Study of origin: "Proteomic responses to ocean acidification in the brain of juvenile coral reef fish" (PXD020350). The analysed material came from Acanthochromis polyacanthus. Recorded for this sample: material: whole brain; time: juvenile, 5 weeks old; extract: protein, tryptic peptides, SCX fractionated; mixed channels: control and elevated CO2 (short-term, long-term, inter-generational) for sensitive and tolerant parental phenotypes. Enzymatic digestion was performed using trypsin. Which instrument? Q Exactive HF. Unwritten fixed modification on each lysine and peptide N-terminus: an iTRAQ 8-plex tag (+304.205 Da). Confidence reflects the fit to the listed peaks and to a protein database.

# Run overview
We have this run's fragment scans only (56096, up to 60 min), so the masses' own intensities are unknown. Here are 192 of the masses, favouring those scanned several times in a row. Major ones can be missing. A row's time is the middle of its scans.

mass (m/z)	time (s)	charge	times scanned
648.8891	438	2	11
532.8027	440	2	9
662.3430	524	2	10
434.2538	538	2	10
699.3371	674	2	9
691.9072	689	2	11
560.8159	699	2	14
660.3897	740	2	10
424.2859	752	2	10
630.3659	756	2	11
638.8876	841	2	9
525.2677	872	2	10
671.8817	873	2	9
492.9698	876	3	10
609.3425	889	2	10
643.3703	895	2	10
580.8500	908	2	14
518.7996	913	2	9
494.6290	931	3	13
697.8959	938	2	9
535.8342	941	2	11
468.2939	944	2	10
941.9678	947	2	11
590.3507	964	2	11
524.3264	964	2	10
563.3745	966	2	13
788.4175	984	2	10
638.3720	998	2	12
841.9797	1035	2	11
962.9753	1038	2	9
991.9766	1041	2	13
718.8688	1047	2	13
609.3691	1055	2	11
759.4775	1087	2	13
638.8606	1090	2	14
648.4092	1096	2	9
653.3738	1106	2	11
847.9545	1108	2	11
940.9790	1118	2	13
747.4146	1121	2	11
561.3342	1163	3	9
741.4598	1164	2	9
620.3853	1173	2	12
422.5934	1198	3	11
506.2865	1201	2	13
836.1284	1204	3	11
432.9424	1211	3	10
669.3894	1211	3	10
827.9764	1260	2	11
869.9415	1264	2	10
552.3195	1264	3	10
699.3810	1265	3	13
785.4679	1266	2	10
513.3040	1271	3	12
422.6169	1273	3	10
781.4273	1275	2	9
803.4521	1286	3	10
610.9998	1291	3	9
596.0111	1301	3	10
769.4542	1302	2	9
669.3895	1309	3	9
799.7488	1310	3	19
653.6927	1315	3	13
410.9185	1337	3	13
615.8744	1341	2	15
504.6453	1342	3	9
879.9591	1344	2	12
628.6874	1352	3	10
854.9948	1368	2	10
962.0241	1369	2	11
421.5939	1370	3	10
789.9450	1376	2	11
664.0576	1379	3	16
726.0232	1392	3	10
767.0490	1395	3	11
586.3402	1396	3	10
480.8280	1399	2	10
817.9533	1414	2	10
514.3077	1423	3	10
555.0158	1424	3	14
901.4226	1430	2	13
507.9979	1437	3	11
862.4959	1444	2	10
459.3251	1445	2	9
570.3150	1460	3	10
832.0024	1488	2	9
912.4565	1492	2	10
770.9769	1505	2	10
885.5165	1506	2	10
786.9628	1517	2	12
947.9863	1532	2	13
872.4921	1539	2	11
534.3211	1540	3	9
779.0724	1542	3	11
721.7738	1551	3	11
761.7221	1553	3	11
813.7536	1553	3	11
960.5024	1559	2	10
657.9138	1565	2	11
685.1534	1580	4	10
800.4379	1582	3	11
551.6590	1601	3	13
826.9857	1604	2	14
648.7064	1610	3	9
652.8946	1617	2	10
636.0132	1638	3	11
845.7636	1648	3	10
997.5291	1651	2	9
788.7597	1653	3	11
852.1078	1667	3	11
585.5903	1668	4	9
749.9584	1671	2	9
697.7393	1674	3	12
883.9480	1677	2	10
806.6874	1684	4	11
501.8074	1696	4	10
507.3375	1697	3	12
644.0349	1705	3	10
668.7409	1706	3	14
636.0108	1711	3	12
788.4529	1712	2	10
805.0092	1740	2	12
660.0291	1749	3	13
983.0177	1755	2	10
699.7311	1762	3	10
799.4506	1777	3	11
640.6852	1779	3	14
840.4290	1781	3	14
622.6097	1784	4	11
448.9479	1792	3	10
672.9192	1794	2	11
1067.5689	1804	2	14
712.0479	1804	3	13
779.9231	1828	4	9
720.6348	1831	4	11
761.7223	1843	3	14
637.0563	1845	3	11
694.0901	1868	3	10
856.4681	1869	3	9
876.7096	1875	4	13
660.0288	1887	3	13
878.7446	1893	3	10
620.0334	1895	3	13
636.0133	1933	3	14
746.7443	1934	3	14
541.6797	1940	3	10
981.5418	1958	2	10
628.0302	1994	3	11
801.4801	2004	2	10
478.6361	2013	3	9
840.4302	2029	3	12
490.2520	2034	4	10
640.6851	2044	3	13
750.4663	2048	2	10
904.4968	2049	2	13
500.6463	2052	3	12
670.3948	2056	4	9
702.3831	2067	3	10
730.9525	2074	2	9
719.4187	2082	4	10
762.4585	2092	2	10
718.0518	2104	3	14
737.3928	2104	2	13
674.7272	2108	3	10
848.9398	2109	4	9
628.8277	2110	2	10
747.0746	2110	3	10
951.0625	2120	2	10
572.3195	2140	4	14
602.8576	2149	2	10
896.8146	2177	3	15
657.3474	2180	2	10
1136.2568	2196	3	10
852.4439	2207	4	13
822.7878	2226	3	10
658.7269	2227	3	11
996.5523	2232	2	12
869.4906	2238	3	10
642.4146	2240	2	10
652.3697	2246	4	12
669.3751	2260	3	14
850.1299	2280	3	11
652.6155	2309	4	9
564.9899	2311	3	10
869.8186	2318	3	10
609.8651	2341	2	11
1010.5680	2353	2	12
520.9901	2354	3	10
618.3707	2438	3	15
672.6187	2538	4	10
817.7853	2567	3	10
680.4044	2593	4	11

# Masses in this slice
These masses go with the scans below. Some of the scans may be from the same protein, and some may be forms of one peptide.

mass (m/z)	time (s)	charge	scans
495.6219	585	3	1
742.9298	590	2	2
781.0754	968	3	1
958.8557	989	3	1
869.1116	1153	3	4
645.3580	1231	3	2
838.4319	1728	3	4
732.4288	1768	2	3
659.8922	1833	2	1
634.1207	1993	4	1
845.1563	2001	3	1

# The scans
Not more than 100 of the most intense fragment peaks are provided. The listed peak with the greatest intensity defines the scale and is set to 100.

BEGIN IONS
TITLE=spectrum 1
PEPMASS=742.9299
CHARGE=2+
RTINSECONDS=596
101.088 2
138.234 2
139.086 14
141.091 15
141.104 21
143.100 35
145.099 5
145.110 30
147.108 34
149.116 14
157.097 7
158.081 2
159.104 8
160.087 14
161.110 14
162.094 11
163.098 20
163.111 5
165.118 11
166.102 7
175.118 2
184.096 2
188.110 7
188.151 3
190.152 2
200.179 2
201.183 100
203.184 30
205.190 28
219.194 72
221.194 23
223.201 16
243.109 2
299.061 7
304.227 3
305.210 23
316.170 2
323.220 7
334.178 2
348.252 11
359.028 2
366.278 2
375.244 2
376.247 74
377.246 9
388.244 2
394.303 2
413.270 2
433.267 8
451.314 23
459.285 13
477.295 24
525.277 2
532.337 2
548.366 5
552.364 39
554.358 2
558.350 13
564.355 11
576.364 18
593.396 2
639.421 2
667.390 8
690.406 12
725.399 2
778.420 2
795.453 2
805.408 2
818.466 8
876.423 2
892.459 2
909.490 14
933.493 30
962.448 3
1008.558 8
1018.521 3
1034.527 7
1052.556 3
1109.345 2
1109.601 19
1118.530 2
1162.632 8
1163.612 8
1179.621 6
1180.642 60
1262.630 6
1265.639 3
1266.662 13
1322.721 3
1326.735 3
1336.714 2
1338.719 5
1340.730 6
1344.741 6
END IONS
Potential peptides:
  ATVNQDTK (confidence 99%)
From: Aspartate--tRNA ligase, cytoplasmic (A0A3Q1FG45)
Assignments: intact tag at 305.210; a1 at 348.252; b1 at 376.247; y1 at 451.314; b2-H2O at 459.285; b2 at 477.295; a3 at 548.366; y2 at 552.364; b3-H2O at 558.350; b3 at 576.364; y3 at 667.390; b4 at 690.406; y4-NH3 at 778.420; y4 at 795.453; b5 at 818.466; y5-NH3 at 892.459; y5 at 909.490; b6 at 933.493; y6 at 1008.558; b7 at 1034.527; y7 at 1109.601

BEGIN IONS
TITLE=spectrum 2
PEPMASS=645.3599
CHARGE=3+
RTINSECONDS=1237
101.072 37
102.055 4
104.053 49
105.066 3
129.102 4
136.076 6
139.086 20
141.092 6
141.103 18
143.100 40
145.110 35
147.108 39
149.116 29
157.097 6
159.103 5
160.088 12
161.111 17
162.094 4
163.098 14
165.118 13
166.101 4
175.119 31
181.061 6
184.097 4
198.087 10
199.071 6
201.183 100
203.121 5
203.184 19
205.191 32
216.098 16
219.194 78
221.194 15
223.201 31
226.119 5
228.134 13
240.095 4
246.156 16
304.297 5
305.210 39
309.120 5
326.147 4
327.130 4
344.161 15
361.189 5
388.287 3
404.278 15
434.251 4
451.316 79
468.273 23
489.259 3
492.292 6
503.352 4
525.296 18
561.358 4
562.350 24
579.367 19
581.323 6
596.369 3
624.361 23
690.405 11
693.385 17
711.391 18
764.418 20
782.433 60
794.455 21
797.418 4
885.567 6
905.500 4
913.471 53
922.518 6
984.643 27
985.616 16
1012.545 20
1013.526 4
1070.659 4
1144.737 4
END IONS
Potential peptides:
  YGVSAMVQSQQK (confidence 99%)
From: Aspartate--tRNA ligase, cytoplasmic (A0A3Q1FG45)
Assignments: Q immonium at 101.072; M immonium at 104.053; Y immonium at 136.076; intact tag at 305.210; y1 at 451.316; b1 at 468.273; b2 at 525.296; y2-H2O at 561.358; y2-NH3 at 562.350; y2 at 579.367; a3 at 596.369; b3 at 624.361; y3-NH3 at 690.405; b4-H2O at 693.385; b4 at 711.391; b5-H2O at 764.418; b5 at 782.433; y4 at 794.455; y5-NH3 at 905.500; b6 at 913.471; y5 at 922.518; b7 at 1012.545

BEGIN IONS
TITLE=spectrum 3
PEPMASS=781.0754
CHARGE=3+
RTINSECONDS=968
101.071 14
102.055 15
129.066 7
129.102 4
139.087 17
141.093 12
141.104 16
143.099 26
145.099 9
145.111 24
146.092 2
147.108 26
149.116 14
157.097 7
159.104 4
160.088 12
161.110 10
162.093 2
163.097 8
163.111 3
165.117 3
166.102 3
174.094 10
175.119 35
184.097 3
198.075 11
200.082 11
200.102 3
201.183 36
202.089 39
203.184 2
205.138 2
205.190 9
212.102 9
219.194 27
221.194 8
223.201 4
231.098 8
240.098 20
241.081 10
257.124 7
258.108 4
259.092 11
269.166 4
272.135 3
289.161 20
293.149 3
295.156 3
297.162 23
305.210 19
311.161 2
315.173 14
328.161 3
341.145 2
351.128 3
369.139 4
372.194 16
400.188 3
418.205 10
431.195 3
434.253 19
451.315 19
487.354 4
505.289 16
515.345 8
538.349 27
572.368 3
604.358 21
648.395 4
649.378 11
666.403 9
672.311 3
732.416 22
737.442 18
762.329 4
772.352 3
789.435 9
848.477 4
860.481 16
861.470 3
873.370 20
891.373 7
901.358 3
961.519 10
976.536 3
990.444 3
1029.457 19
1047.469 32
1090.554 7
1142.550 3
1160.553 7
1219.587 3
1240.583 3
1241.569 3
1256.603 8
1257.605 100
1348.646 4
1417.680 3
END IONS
Potential peptides:
  EAVQGATEEEQQAQSK (confidence 99%)
From: Aspartate--tRNA ligase, cytoplasmic (A0A3Q1FG45)
Assignments: Q immonium at 101.071; E immonium at 102.055; int. QGA at 257.124; intact tag at 305.210; int. QQA at 328.161; b1 at 434.253; y1 at 451.315; b2 at 505.289; y2 at 538.349; b3 at 604.358; y3-H2O at 648.395; y3-NH3 at 649.378; y3 at 666.403; b4 at 732.416; y4 at 737.442; b5 at 789.435; y5-NH3 at 848.477; b6 at 860.481; b7 at 961.519; y6-NH3 at 976.536; b8 at 1090.554; b10 at 1348.646

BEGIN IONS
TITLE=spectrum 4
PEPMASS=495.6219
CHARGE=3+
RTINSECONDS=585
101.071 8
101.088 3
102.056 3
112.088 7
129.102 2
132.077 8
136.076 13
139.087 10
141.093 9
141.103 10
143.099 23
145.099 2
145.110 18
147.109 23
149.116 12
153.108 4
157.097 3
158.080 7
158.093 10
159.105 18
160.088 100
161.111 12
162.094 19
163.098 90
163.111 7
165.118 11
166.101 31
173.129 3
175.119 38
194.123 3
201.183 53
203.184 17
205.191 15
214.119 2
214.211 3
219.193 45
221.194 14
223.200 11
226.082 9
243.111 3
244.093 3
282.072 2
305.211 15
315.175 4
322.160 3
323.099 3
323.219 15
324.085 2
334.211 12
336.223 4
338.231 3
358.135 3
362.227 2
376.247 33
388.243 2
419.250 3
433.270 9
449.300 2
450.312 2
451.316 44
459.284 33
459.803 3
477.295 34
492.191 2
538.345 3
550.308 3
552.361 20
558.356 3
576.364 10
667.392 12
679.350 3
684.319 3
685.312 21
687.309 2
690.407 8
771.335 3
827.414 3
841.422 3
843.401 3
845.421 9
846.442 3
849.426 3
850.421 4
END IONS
Same neutral mass as scan 1, in a different charge state and at about the same time. Recurring here: that scan's b1, b2, b3, b4, y1, y2 and y3.
Potential peptides:
  ATVNQDTK (confidence 99%)
From: Aspartate--tRNA ligase, cytoplasmic (A0A3Q1FG45)
Assignments: Q immonium at 101.071; intact tag at 305.211; b1 at 376.247; a2 at 449.300; y1 at 451.316; b2-H2O at 459.284; b2 at 477.295; y2 at 552.361; b3-H2O at 558.356; b3 at 576.364; y3 at 667.392; b4 at 690.407

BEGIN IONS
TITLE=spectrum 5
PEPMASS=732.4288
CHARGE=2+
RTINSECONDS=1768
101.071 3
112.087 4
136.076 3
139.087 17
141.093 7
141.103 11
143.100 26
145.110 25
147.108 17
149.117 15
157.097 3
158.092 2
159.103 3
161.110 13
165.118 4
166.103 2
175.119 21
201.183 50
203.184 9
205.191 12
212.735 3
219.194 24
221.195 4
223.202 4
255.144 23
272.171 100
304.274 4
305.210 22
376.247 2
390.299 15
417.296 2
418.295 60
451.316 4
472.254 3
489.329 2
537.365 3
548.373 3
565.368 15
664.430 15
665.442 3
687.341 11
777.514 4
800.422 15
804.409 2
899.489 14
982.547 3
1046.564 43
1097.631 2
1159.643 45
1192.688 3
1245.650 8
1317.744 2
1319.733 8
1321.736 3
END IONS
Potential peptides:
  IFVISQAEPR (confidence 99%)
From: Aspartate--tRNA ligase, cytoplasmic (A0A3Q1FG45)
Assignments: Q immonium at 101.071; R-NH3 immonium at 112.087; y1-NH3 at 158.092; y1 at 175.119; y2-NH3 at 255.144; y2 at 272.171; intact tag at 305.210; a1 at 390.299; b1 at 418.295; y4 at 472.254; a2 at 537.365; b2 at 565.368; b3 at 664.430; y6 at 687.341; b4 at 777.514; y7 at 800.422; y8 at 899.489; y9 at 1046.564; b8 at 1192.688

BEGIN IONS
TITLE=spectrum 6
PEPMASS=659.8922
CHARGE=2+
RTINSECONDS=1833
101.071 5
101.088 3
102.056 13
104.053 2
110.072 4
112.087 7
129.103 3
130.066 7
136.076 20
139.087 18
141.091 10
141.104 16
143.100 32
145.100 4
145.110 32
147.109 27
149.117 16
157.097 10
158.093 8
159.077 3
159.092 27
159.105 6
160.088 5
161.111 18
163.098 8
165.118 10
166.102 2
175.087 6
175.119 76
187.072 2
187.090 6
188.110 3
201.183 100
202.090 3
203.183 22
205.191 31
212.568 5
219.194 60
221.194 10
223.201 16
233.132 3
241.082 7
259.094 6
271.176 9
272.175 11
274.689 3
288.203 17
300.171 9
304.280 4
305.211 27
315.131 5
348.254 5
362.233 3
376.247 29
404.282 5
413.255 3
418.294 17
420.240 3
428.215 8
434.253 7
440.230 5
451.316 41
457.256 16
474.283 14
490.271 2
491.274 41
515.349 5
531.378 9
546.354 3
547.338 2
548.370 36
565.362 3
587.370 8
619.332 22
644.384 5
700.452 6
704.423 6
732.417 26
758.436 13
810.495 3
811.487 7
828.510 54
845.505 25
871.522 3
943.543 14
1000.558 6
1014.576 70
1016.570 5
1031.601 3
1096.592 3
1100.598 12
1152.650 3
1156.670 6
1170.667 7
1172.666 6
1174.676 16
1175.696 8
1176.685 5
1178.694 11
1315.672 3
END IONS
Potential peptides:
  ADQLIWLR (confidence 99%)
From: Aspartate--tRNA ligase, cytoplasmic (A0A3Q1FG45)
Assignments: Q immonium at 101.071; R-NH3 immonium at 112.087; y1-NH3 at 158.093; W immonium at 159.092; y1 at 175.119; y2-NH3 at 271.176; y2 at 288.203; intact tag at 305.211; a1 at 348.254; b1 at 376.247; int. LIW at 413.255; y3-NH3 at 457.256; y3 at 474.283; b2 at 491.274; y4 at 587.370; b3 at 619.332; y5 at 700.452; a4 at 704.423; b4 at 732.417; y6-NH3 at 811.487; y6 at 828.510; b5 at 845.505; y7 at 943.543; b6-NH3 at 1014.576; b6 at 1031.601
Probably co-isolated: PLENLEEEGLPK [z=3] - y1 at 451.316; b2 at 515.349; y2 at 548.370; b4 at 758.436; b5 at 871.522; b6 at 1000.558; b9 at 1315.672

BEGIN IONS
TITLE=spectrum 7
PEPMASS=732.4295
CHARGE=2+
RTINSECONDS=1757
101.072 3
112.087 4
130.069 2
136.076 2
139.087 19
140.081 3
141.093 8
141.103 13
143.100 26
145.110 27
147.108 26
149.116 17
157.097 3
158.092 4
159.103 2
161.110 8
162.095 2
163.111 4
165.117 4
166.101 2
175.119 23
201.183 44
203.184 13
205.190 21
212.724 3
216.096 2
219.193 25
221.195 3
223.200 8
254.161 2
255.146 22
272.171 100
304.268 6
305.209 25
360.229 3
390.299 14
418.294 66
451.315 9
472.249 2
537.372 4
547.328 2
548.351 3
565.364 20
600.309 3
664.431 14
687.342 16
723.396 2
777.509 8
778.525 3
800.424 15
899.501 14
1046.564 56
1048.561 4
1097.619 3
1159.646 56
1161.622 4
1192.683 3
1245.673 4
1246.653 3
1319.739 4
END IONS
The same precursor as scan 5 and at about the same time. The peaks in common include that scan's b8, y1, y2, y4, y6, y7, y8 and y9.
Potential peptides:
  IFVISQAEPR (confidence 99%)
From: Aspartate--tRNA ligase, cytoplasmic (A0A3Q1FG45)
Assignments: Q immonium at 101.072; R-NH3 immonium at 112.087; y1-NH3 at 158.092; y1 at 175.119; int. SQ at 216.096; y2-H2O at 254.161; y2-NH3 at 255.146; y2 at 272.171; int. FVI at 360.229; a1 at 390.299; b1 at 418.294; y4 at 472.249; a2 at 537.372; b2 at 565.364; y5 at 600.309; b3 at 664.431; y6 at 687.342; b4 at 777.509; y7 at 800.424; y8 at 899.501; y9 at 1046.564; b8 at 1192.683

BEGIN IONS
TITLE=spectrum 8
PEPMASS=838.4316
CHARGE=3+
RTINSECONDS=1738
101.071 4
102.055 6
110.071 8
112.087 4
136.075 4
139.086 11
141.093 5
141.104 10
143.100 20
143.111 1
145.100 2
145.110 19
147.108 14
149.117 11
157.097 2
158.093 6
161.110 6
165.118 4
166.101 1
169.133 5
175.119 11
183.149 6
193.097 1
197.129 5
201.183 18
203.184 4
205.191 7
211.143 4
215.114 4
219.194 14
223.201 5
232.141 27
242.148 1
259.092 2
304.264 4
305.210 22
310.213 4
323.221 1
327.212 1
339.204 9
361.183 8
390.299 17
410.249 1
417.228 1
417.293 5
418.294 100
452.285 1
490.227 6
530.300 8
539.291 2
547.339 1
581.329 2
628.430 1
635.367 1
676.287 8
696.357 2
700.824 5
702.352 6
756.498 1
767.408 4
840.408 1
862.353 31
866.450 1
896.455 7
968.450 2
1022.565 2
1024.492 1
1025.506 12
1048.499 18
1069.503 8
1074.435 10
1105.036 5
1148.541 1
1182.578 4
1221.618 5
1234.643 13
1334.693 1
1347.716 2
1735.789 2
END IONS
Potential peptides:
  LPLQLEDAVRPDGEGEEEGR (confidence 99%)
From: Aspartate--tRNA ligase, cytoplasmic (A0A3Q1FG45)
Assignments: Q immonium at 101.071; E immonium at 102.055; R-NH3 immonium at 112.087; y1-NH3 at 158.093; y1 at 175.119; int. PL-CO at 183.149; int. PL at 211.143; y2-NH3 at 215.114; y2 at 232.141; int. LQ at 242.148; int. EE at 259.092; intact tag at 305.210; int. AVR at 327.212; int. PLQ at 339.204; y3 at 361.183; a1 at 390.299; b1 at 418.294; int. PLQL at 452.285; y4 at 490.227; int. PLQLE at 581.329; b3 at 628.430; y6 at 676.287; int. PLQLED at 696.357; y13 2+ at 700.824; b4 at 756.498; y8 at 862.353; y19 2+ at 1048.499; y10 at 1074.435

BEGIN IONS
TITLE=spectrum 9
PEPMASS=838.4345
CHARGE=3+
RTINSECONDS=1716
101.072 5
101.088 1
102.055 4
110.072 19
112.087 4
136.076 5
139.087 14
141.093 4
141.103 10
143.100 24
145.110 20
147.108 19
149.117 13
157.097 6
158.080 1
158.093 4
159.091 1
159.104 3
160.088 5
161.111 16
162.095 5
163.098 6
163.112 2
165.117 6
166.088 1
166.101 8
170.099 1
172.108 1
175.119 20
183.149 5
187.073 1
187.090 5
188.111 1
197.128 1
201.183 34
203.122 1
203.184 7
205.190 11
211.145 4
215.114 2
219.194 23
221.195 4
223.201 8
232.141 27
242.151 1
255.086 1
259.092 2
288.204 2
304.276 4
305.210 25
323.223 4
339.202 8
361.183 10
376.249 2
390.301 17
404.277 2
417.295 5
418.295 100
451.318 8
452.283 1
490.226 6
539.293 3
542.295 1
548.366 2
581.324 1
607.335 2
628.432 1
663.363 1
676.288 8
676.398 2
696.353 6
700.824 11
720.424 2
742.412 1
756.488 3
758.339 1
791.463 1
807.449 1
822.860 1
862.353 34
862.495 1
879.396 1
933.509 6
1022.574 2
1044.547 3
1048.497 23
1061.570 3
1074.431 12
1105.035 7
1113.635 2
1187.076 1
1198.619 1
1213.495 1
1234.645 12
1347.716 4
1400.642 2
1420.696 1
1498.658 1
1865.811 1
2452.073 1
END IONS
The same precursor as scan 8 and at about the same time. The peaks in common include that scan's y2, y3, y4, y6, y8, y10, y13 2+ and y19 2+.
Potential peptides:
  LPLQLEDAVRPDGEGEEEGR (confidence 99%)
From: Aspartate--tRNA ligase, cytoplasmic (A0A3Q1FG45)
Assignments: Q immonium at 101.072; E immonium at 102.055; R-NH3 immonium at 112.087; y1-NH3 at 158.093; y1 at 175.119; y2-NH3 at 215.114; y2 at 232.141; intact tag at 305.210; int. PLQ at 339.202; y3 at 361.183; a1 at 390.301; b1 at 418.295; int. PLQL at 452.283; y4 at 490.226; b3 at 628.432; y6 at 676.288; int. PLQLED at 696.353; y13 2+ at 700.824; b10 2+ at 720.424; b4 at 756.488; y14 2+ at 758.339; y15 2+ at 822.860; y8 at 862.353; y16 2+ at 879.396; y19 2+ at 1048.497; y10 at 1074.431; b7 at 1113.635; y11-NH3 at 1213.495; y13 at 1400.642; y14-NH3 at 1498.658

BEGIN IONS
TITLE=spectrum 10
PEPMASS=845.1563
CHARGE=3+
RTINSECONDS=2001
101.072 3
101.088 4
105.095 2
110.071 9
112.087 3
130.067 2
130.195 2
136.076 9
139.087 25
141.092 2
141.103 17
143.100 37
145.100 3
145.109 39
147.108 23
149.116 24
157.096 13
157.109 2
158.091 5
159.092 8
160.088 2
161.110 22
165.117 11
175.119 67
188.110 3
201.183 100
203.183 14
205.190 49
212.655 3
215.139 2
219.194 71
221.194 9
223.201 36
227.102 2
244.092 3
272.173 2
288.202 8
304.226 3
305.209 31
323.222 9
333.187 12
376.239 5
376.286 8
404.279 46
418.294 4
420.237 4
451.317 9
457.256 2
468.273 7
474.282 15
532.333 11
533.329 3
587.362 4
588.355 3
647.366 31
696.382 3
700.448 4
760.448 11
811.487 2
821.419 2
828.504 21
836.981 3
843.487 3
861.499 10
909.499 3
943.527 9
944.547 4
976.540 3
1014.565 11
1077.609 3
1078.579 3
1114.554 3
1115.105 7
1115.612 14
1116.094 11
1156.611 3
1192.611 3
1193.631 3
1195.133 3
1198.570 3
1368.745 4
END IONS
Compared with scan 6, this peptide measures about 1214.68 Da heavier. Shared peaks include that scan's y1, y2, y3, y4, y5, y6 and y7.
Potential peptides:
  VQDLTPEKADQLIWLR (confidence 99%)
From: Aspartate--tRNA ligase, cytoplasmic (A0A3Q1FG45)
Assignments: Q immonium at 101.072; R-NH3 immonium at 112.087; y1-H2O at 157.109; y1-NH3 at 158.091; W immonium at 159.092; y1 at 175.119; y2 at 288.202; intact tag at 305.209; a1 at 376.286; b1 at 404.279; y3-NH3 at 457.256; y3 at 474.282; b2 at 532.333; y4 at 587.362; b3 at 647.366; y5 at 700.448; b4 at 760.448; y6-NH3 at 811.487; y6 at 828.504; y11 2+ at 836.981; b5-H2O at 843.487; b5 at 861.499; y7 at 943.527; y8 at 1014.565; b14-NH3 2+ at 1115.105; b14-NH3 2+ isotope at 1115.612

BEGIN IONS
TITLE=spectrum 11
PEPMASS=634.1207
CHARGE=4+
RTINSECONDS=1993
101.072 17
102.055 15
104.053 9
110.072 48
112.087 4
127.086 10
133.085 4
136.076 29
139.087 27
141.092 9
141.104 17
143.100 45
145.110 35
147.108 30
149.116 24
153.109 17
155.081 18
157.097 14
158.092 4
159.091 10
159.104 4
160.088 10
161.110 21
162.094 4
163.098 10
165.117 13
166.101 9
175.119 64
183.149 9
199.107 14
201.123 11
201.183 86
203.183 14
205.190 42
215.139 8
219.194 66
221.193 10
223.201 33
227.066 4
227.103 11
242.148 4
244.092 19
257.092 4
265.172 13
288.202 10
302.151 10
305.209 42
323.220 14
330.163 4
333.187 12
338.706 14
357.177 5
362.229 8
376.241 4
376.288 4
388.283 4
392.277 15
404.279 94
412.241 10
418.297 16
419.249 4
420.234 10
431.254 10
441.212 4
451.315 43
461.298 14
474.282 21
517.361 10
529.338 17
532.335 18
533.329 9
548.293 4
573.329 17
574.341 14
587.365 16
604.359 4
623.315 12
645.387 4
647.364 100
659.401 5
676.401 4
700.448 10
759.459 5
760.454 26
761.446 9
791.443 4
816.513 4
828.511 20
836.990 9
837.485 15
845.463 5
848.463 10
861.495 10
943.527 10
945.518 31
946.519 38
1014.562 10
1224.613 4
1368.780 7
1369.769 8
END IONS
Same neutral mass as scan 10, at another charge and at about the same time. Shared peaks include that scan's y2, y3, y4, y5, y6, y7, y8 and y11 2+.
Potential peptides:
  VQDLTPEKADQLIWLR (confidence 99%)
From: Aspartate--tRNA ligase, cytoplasmic (A0A3Q1FG45)
Assignments: Q immonium at 101.072; E immonium at 102.055; R-NH3 immonium at 112.087; y1-NH3 at 158.092; W immonium at 159.091; y1 at 175.119; y2 at 288.202; intact tag at 305.209; int. DLT at 330.163; int. QDL at 357.177; a1 at 376.288; b1 at 404.279; y3 at 474.282; b2 at 532.335; y4 at 587.365; b3 at 647.364; int. PEK at 659.401; y5 at 700.448; b4 at 760.454; y6 at 828.511; y11 2+ at 836.990; y11 2+ isotope at 837.485; int. PEKAD at 845.463; b5 at 861.495; y7 at 943.527; y8 at 1014.562

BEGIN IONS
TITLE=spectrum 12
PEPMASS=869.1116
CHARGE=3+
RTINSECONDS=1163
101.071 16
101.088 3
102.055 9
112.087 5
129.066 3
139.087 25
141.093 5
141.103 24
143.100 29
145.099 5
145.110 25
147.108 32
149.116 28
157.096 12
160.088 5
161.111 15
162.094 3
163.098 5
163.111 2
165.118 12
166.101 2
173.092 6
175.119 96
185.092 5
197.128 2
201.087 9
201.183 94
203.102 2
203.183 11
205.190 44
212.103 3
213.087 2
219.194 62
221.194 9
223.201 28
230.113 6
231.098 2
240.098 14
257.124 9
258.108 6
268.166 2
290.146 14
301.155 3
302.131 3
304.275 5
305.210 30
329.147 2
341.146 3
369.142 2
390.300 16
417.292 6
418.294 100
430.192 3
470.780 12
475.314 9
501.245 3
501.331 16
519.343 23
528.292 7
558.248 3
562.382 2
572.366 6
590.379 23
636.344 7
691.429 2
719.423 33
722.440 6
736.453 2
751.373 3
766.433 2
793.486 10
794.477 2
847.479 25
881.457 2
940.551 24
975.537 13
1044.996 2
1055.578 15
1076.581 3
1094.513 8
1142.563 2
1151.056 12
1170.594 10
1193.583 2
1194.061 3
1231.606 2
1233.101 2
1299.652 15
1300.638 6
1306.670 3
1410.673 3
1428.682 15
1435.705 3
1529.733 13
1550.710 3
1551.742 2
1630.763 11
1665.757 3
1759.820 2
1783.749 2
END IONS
Potential peptides:
  LTAEQQTTEEDDFAKDR (confidence 99%)
From: Aspartate--tRNA ligase, cytoplasmic (A0A3Q1FG45)
Assignments: Q immonium at 101.071; E immonium at 102.055; R-NH3 immonium at 112.087; int. TA at 173.092; y1 at 175.119; int. TT-H2O at 185.092; int. AE at 201.087; int. TT at 203.102; int. QT-H2O at 212.103; int. TE-H2O at 213.087; int. QT at 230.113; int. TE at 231.098; int. EQ-H2O at 240.098; int. QQ at 257.124; int. EQ at 258.108; y2 at 290.146; int. TAE at 302.131; intact tag at 305.210; int. AEQ at 329.147; a1 at 390.300; b1 at 418.294; int. TAEQ at 430.192; y5 2+ at 470.780; b2-H2O at 501.331; b2 at 519.343; y6 2+ at 528.292; a3 at 562.382; b3-H2O at 572.366; b3 at 590.379; a4 at 691.429; b4 at 719.423; y3 at 722.440; int. DFAK at 766.433; y4 at 793.486; b5 at 847.479; y5 at 940.551; b6 at 975.537; y6 at 1055.578; b7 at 1076.581; y16 2+ at 1094.513; y7 at 1170.594; y8 at 1299.652; b9 at 1306.670; y9-H2O at 1410.673; y9 at 1428.682; b10 at 1435.705; y10 at 1529.733; y11 at 1630.763; b12 at 1665.757

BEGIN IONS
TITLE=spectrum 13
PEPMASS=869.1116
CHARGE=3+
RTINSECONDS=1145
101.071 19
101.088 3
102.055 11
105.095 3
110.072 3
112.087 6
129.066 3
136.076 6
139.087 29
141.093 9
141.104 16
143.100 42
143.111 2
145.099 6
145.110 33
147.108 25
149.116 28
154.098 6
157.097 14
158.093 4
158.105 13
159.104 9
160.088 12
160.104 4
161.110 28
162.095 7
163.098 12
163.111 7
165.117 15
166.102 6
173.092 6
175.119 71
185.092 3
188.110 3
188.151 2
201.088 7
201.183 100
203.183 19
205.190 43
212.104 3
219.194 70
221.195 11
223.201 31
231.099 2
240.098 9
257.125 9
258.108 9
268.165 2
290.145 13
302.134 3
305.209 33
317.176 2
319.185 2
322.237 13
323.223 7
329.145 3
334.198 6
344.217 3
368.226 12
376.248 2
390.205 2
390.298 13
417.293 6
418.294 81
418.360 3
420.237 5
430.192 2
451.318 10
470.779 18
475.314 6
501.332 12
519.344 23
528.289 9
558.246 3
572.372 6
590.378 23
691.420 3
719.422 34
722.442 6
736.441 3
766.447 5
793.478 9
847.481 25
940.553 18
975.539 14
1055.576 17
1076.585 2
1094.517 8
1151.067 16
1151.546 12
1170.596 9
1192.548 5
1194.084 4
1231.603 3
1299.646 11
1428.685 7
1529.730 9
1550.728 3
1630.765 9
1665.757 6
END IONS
The same precursor as scan 12 and at about the same time. The peaks in common include scan 12's y6, y6 2+, y7, y8, y9, y10, y11 and y16 2+.
Potential peptides:
  LTAEQQTTEEDDFAKDR (confidence 99%)
From: Aspartate--tRNA ligase, cytoplasmic (A0A3Q1FG45)
Assignments: Q immonium at 101.071; E immonium at 102.055; R-NH3 immonium at 112.087; y1-NH3 at 158.093; y1 at 175.119; y2 at 290.145; int. TAE at 302.134; intact tag at 305.209; int. AEQ at 329.145; a1 at 390.298; b1 at 418.294; int. TAEQ at 430.192; y5 2+ at 470.779; b2-H2O at 501.332; b2 at 519.344; y6 2+ at 528.289; b3-H2O at 572.372; b3 at 590.378; b4 at 719.422; y3 at 722.442; y4 at 793.478; b5 at 847.481; y5 at 940.553; b6 at 975.539; y6 at 1055.576; b7 at 1076.585; y16 2+ at 1094.517; y7 at 1170.596; y8 at 1299.646; y9 at 1428.685; y10 at 1529.730; b11 at 1550.728; y11 at 1630.765; b12 at 1665.757

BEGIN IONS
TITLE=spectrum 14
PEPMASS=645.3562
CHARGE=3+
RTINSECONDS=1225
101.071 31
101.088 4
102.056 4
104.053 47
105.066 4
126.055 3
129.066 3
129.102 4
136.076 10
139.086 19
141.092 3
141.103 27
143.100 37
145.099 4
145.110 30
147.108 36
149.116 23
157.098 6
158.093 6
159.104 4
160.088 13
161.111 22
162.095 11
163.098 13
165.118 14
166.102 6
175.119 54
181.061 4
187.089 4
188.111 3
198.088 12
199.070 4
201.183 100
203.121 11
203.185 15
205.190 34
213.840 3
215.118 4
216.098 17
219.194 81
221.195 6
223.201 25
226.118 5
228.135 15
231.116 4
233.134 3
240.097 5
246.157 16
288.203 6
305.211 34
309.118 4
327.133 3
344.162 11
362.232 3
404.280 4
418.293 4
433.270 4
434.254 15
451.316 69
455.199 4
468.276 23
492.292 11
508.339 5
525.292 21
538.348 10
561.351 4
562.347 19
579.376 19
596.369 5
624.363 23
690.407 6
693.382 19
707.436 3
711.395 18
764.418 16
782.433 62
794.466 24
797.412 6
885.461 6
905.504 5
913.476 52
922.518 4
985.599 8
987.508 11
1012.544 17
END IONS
The same precursor as scan 2 and at about the same time. Recurring here: scan 2's b4, b5, b6, b7, y1, y2, y4 and y5.
Potential peptides:
  YGVSAMVQSQQK (confidence 99%)
From: Aspartate--tRNA ligase, cytoplasmic (A0A3Q1FG45)
Assignments: Q immonium at 101.071; M immonium at 104.053; Y immonium at 136.076; intact tag at 305.211; y1 at 451.316; b1 at 468.276; b2 at 525.292; y2-NH3 at 562.347; y2 at 579.376; a3 at 596.369; b3 at 624.363; y3-NH3 at 690.407; b4-H2O at 693.382; y3 at 707.436; b4 at 711.395; b5-H2O at 764.418; b5 at 782.433; y4 at 794.466; y5-NH3 at 905.504; b6 at 913.476; y5 at 922.518; b7 at 1012.544

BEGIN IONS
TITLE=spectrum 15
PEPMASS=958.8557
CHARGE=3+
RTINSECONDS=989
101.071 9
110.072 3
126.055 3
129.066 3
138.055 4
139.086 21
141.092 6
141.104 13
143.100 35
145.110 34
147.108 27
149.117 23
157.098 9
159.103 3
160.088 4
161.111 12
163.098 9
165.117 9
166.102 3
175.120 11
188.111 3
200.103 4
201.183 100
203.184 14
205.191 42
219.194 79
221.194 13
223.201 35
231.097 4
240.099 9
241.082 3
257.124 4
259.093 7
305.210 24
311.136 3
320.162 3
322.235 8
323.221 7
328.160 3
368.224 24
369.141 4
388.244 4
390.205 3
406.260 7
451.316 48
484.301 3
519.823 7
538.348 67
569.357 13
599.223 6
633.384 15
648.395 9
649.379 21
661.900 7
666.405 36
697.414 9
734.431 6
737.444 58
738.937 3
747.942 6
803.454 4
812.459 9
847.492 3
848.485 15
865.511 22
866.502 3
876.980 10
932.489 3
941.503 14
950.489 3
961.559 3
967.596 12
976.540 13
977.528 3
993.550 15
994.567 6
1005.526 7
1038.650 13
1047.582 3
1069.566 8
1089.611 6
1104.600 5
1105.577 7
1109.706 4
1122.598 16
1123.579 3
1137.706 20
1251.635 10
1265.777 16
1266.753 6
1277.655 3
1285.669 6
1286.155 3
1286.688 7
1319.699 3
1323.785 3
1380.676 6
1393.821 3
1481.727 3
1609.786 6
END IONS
Compared with scan 3, the neutral mass is about 533.34 Da heavier. The peaks in common include scan 3's y1, y2, y3 and y4. Shifted by that mass: scan 3's b1 to 967.596 (b3 here), b2 to 1038.650 (b4 here), b3 to 1137.706 (b5 here), b4 to 1265.777 (b6 here), b6 to 1393.821 (b8 here).
Potential peptides:
  TKEAVQGATEEEQQAQSK (confidence 99%)
From: Aspartate--tRNA ligase, cytoplasmic (A0A3Q1FG45)
Assignments: Q immonium at 101.071; int. GA at 129.066; int. QA at 200.103; int. TE at 231.097; int. EE-H2O at 241.082; int. QQ at 257.124; int. EE at 259.093; intact tag at 305.210; int. QQA at 328.160; b1 at 406.260; y1 at 451.316; b3 2+ at 484.301; b4 2+ at 519.823; y2 at 538.348; b5 2+ at 569.357; b6 2+ at 633.384; y3-H2O at 648.395; y3-NH3 at 649.379; b7 2+ at 661.900; y3 at 666.405; b8 2+ at 697.414; y4 at 737.444; b9-H2O 2+ at 738.937; b9 2+ at 747.942; b10-H2O 2+ at 803.454; b10 2+ at 812.459; y5-H2O at 847.492; y5-NH3 at 848.485; y5 at 865.511; b11 2+ at 876.980; b12-H2O 2+ at 932.489; b12 2+ at 941.503; b3 at 967.596; y6-NH3 at 976.540; y6 at 993.550; b13 2+ at 1005.526; b4 at 1038.650; b14 2+ at 1069.566; y7-H2O at 1104.600; y7-NH3 at 1105.577; a5 at 1109.706; y7 at 1122.598; b5 at 1137.706; y8 at 1251.635; b6 at 1265.777; y9 at 1380.676; b8 at 1393.821; y10 at 1481.727; y12 at 1609.786

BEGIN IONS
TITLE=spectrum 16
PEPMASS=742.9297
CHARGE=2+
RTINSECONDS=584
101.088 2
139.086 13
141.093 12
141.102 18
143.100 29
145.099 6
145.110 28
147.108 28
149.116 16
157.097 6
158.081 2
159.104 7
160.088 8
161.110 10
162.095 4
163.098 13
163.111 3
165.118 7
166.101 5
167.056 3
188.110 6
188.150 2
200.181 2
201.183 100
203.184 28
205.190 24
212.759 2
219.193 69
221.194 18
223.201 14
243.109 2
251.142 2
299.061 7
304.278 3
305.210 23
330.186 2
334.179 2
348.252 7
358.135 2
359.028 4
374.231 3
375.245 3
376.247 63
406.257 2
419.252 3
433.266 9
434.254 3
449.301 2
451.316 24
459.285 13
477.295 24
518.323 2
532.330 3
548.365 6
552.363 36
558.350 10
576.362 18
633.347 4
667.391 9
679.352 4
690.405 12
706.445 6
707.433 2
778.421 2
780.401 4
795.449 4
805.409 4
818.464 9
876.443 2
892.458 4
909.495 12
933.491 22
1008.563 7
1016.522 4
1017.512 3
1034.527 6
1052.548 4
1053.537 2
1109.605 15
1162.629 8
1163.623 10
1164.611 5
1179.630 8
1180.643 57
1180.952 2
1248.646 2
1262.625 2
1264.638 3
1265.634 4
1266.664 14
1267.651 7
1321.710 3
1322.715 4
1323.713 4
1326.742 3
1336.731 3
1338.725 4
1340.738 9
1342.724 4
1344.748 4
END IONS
Same precursor as scan 1 and at about the same time. Shared peaks include scan 1's b7, y1, y2, y3, y4, y5, y6 and y7.
Potential peptides:
  ATVNQDTK (confidence 99%)
From: Aspartate--tRNA ligase, cytoplasmic (A0A3Q1FG45)
Assignments: intact tag at 305.210; a1 at 348.252; int. NQD at 358.135; b1 at 376.247; a2 at 449.301; y1 at 451.316; b2-H2O at 459.285; b2 at 477.295; a3 at 548.365; y2 at 552.363; b3-H2O at 558.350; b3 at 576.362; y3 at 667.391; b4 at 690.405; y4-NH3 at 778.421; y4 at 795.449; b5 at 818.464; y5-NH3 at 892.458; y5 at 909.495; b6 at 933.491; y6 at 1008.563; b7-H2O at 1016.522; b7-NH3 at 1017.512; b7 at 1034.527; y7 at 1109.605

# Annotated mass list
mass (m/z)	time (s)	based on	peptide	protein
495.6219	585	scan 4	ATVNQDTK	Aspartate--tRNA ligase, cytoplasmic (A0A3Q1FG45)
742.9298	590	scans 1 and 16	ATVNQDTK	Aspartate--tRNA ligase, cytoplasmic (A0A3Q1FG45)
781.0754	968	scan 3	EAVQGATEEEQQAQSK	Aspartate--tRNA ligase, cytoplasmic (A0A3Q1FG45)
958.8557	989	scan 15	TKEAVQGATEEEQQAQSK	Aspartate--tRNA ligase, cytoplasmic (A0A3Q1FG45)
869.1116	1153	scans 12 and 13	LTAEQQTTEEDDFAKDR	Aspartate--tRNA ligase, cytoplasmic (A0A3Q1FG45)
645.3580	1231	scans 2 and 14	YGVSAMVQSQQK	Aspartate--tRNA ligase, cytoplasmic (A0A3Q1FG45)
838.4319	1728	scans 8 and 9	LPLQLEDAVRPDGEGEEEGR	Aspartate--tRNA ligase, cytoplasmic (A0A3Q1FG45)
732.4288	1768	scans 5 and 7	IFVISQAEPR	Aspartate--tRNA ligase, cytoplasmic (A0A3Q1FG45)
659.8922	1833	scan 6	ADQLIWLR	Aspartate--tRNA ligase, cytoplasmic (A0A3Q1FG45)
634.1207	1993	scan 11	VQDLTPEKADQLIWLR	Aspartate--tRNA ligase, cytoplasmic (A0A3Q1FG45)
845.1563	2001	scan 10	VQDLTPEKADQLIWLR	Aspartate--tRNA ligase, cytoplasmic (A0A3Q1FG45)

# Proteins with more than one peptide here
- Scans 1, 2, 3, 4, 5, 6, 7, 8, 9, 10, 11, 12, 13, 14, 15 and 16: 9 peptides of Aspartate--tRNA ligase, cytoplasmic (A0A3Q1FG45). These scans cover residues 2-19, 42-70, 78-93 and 172-209 of its 531 residues.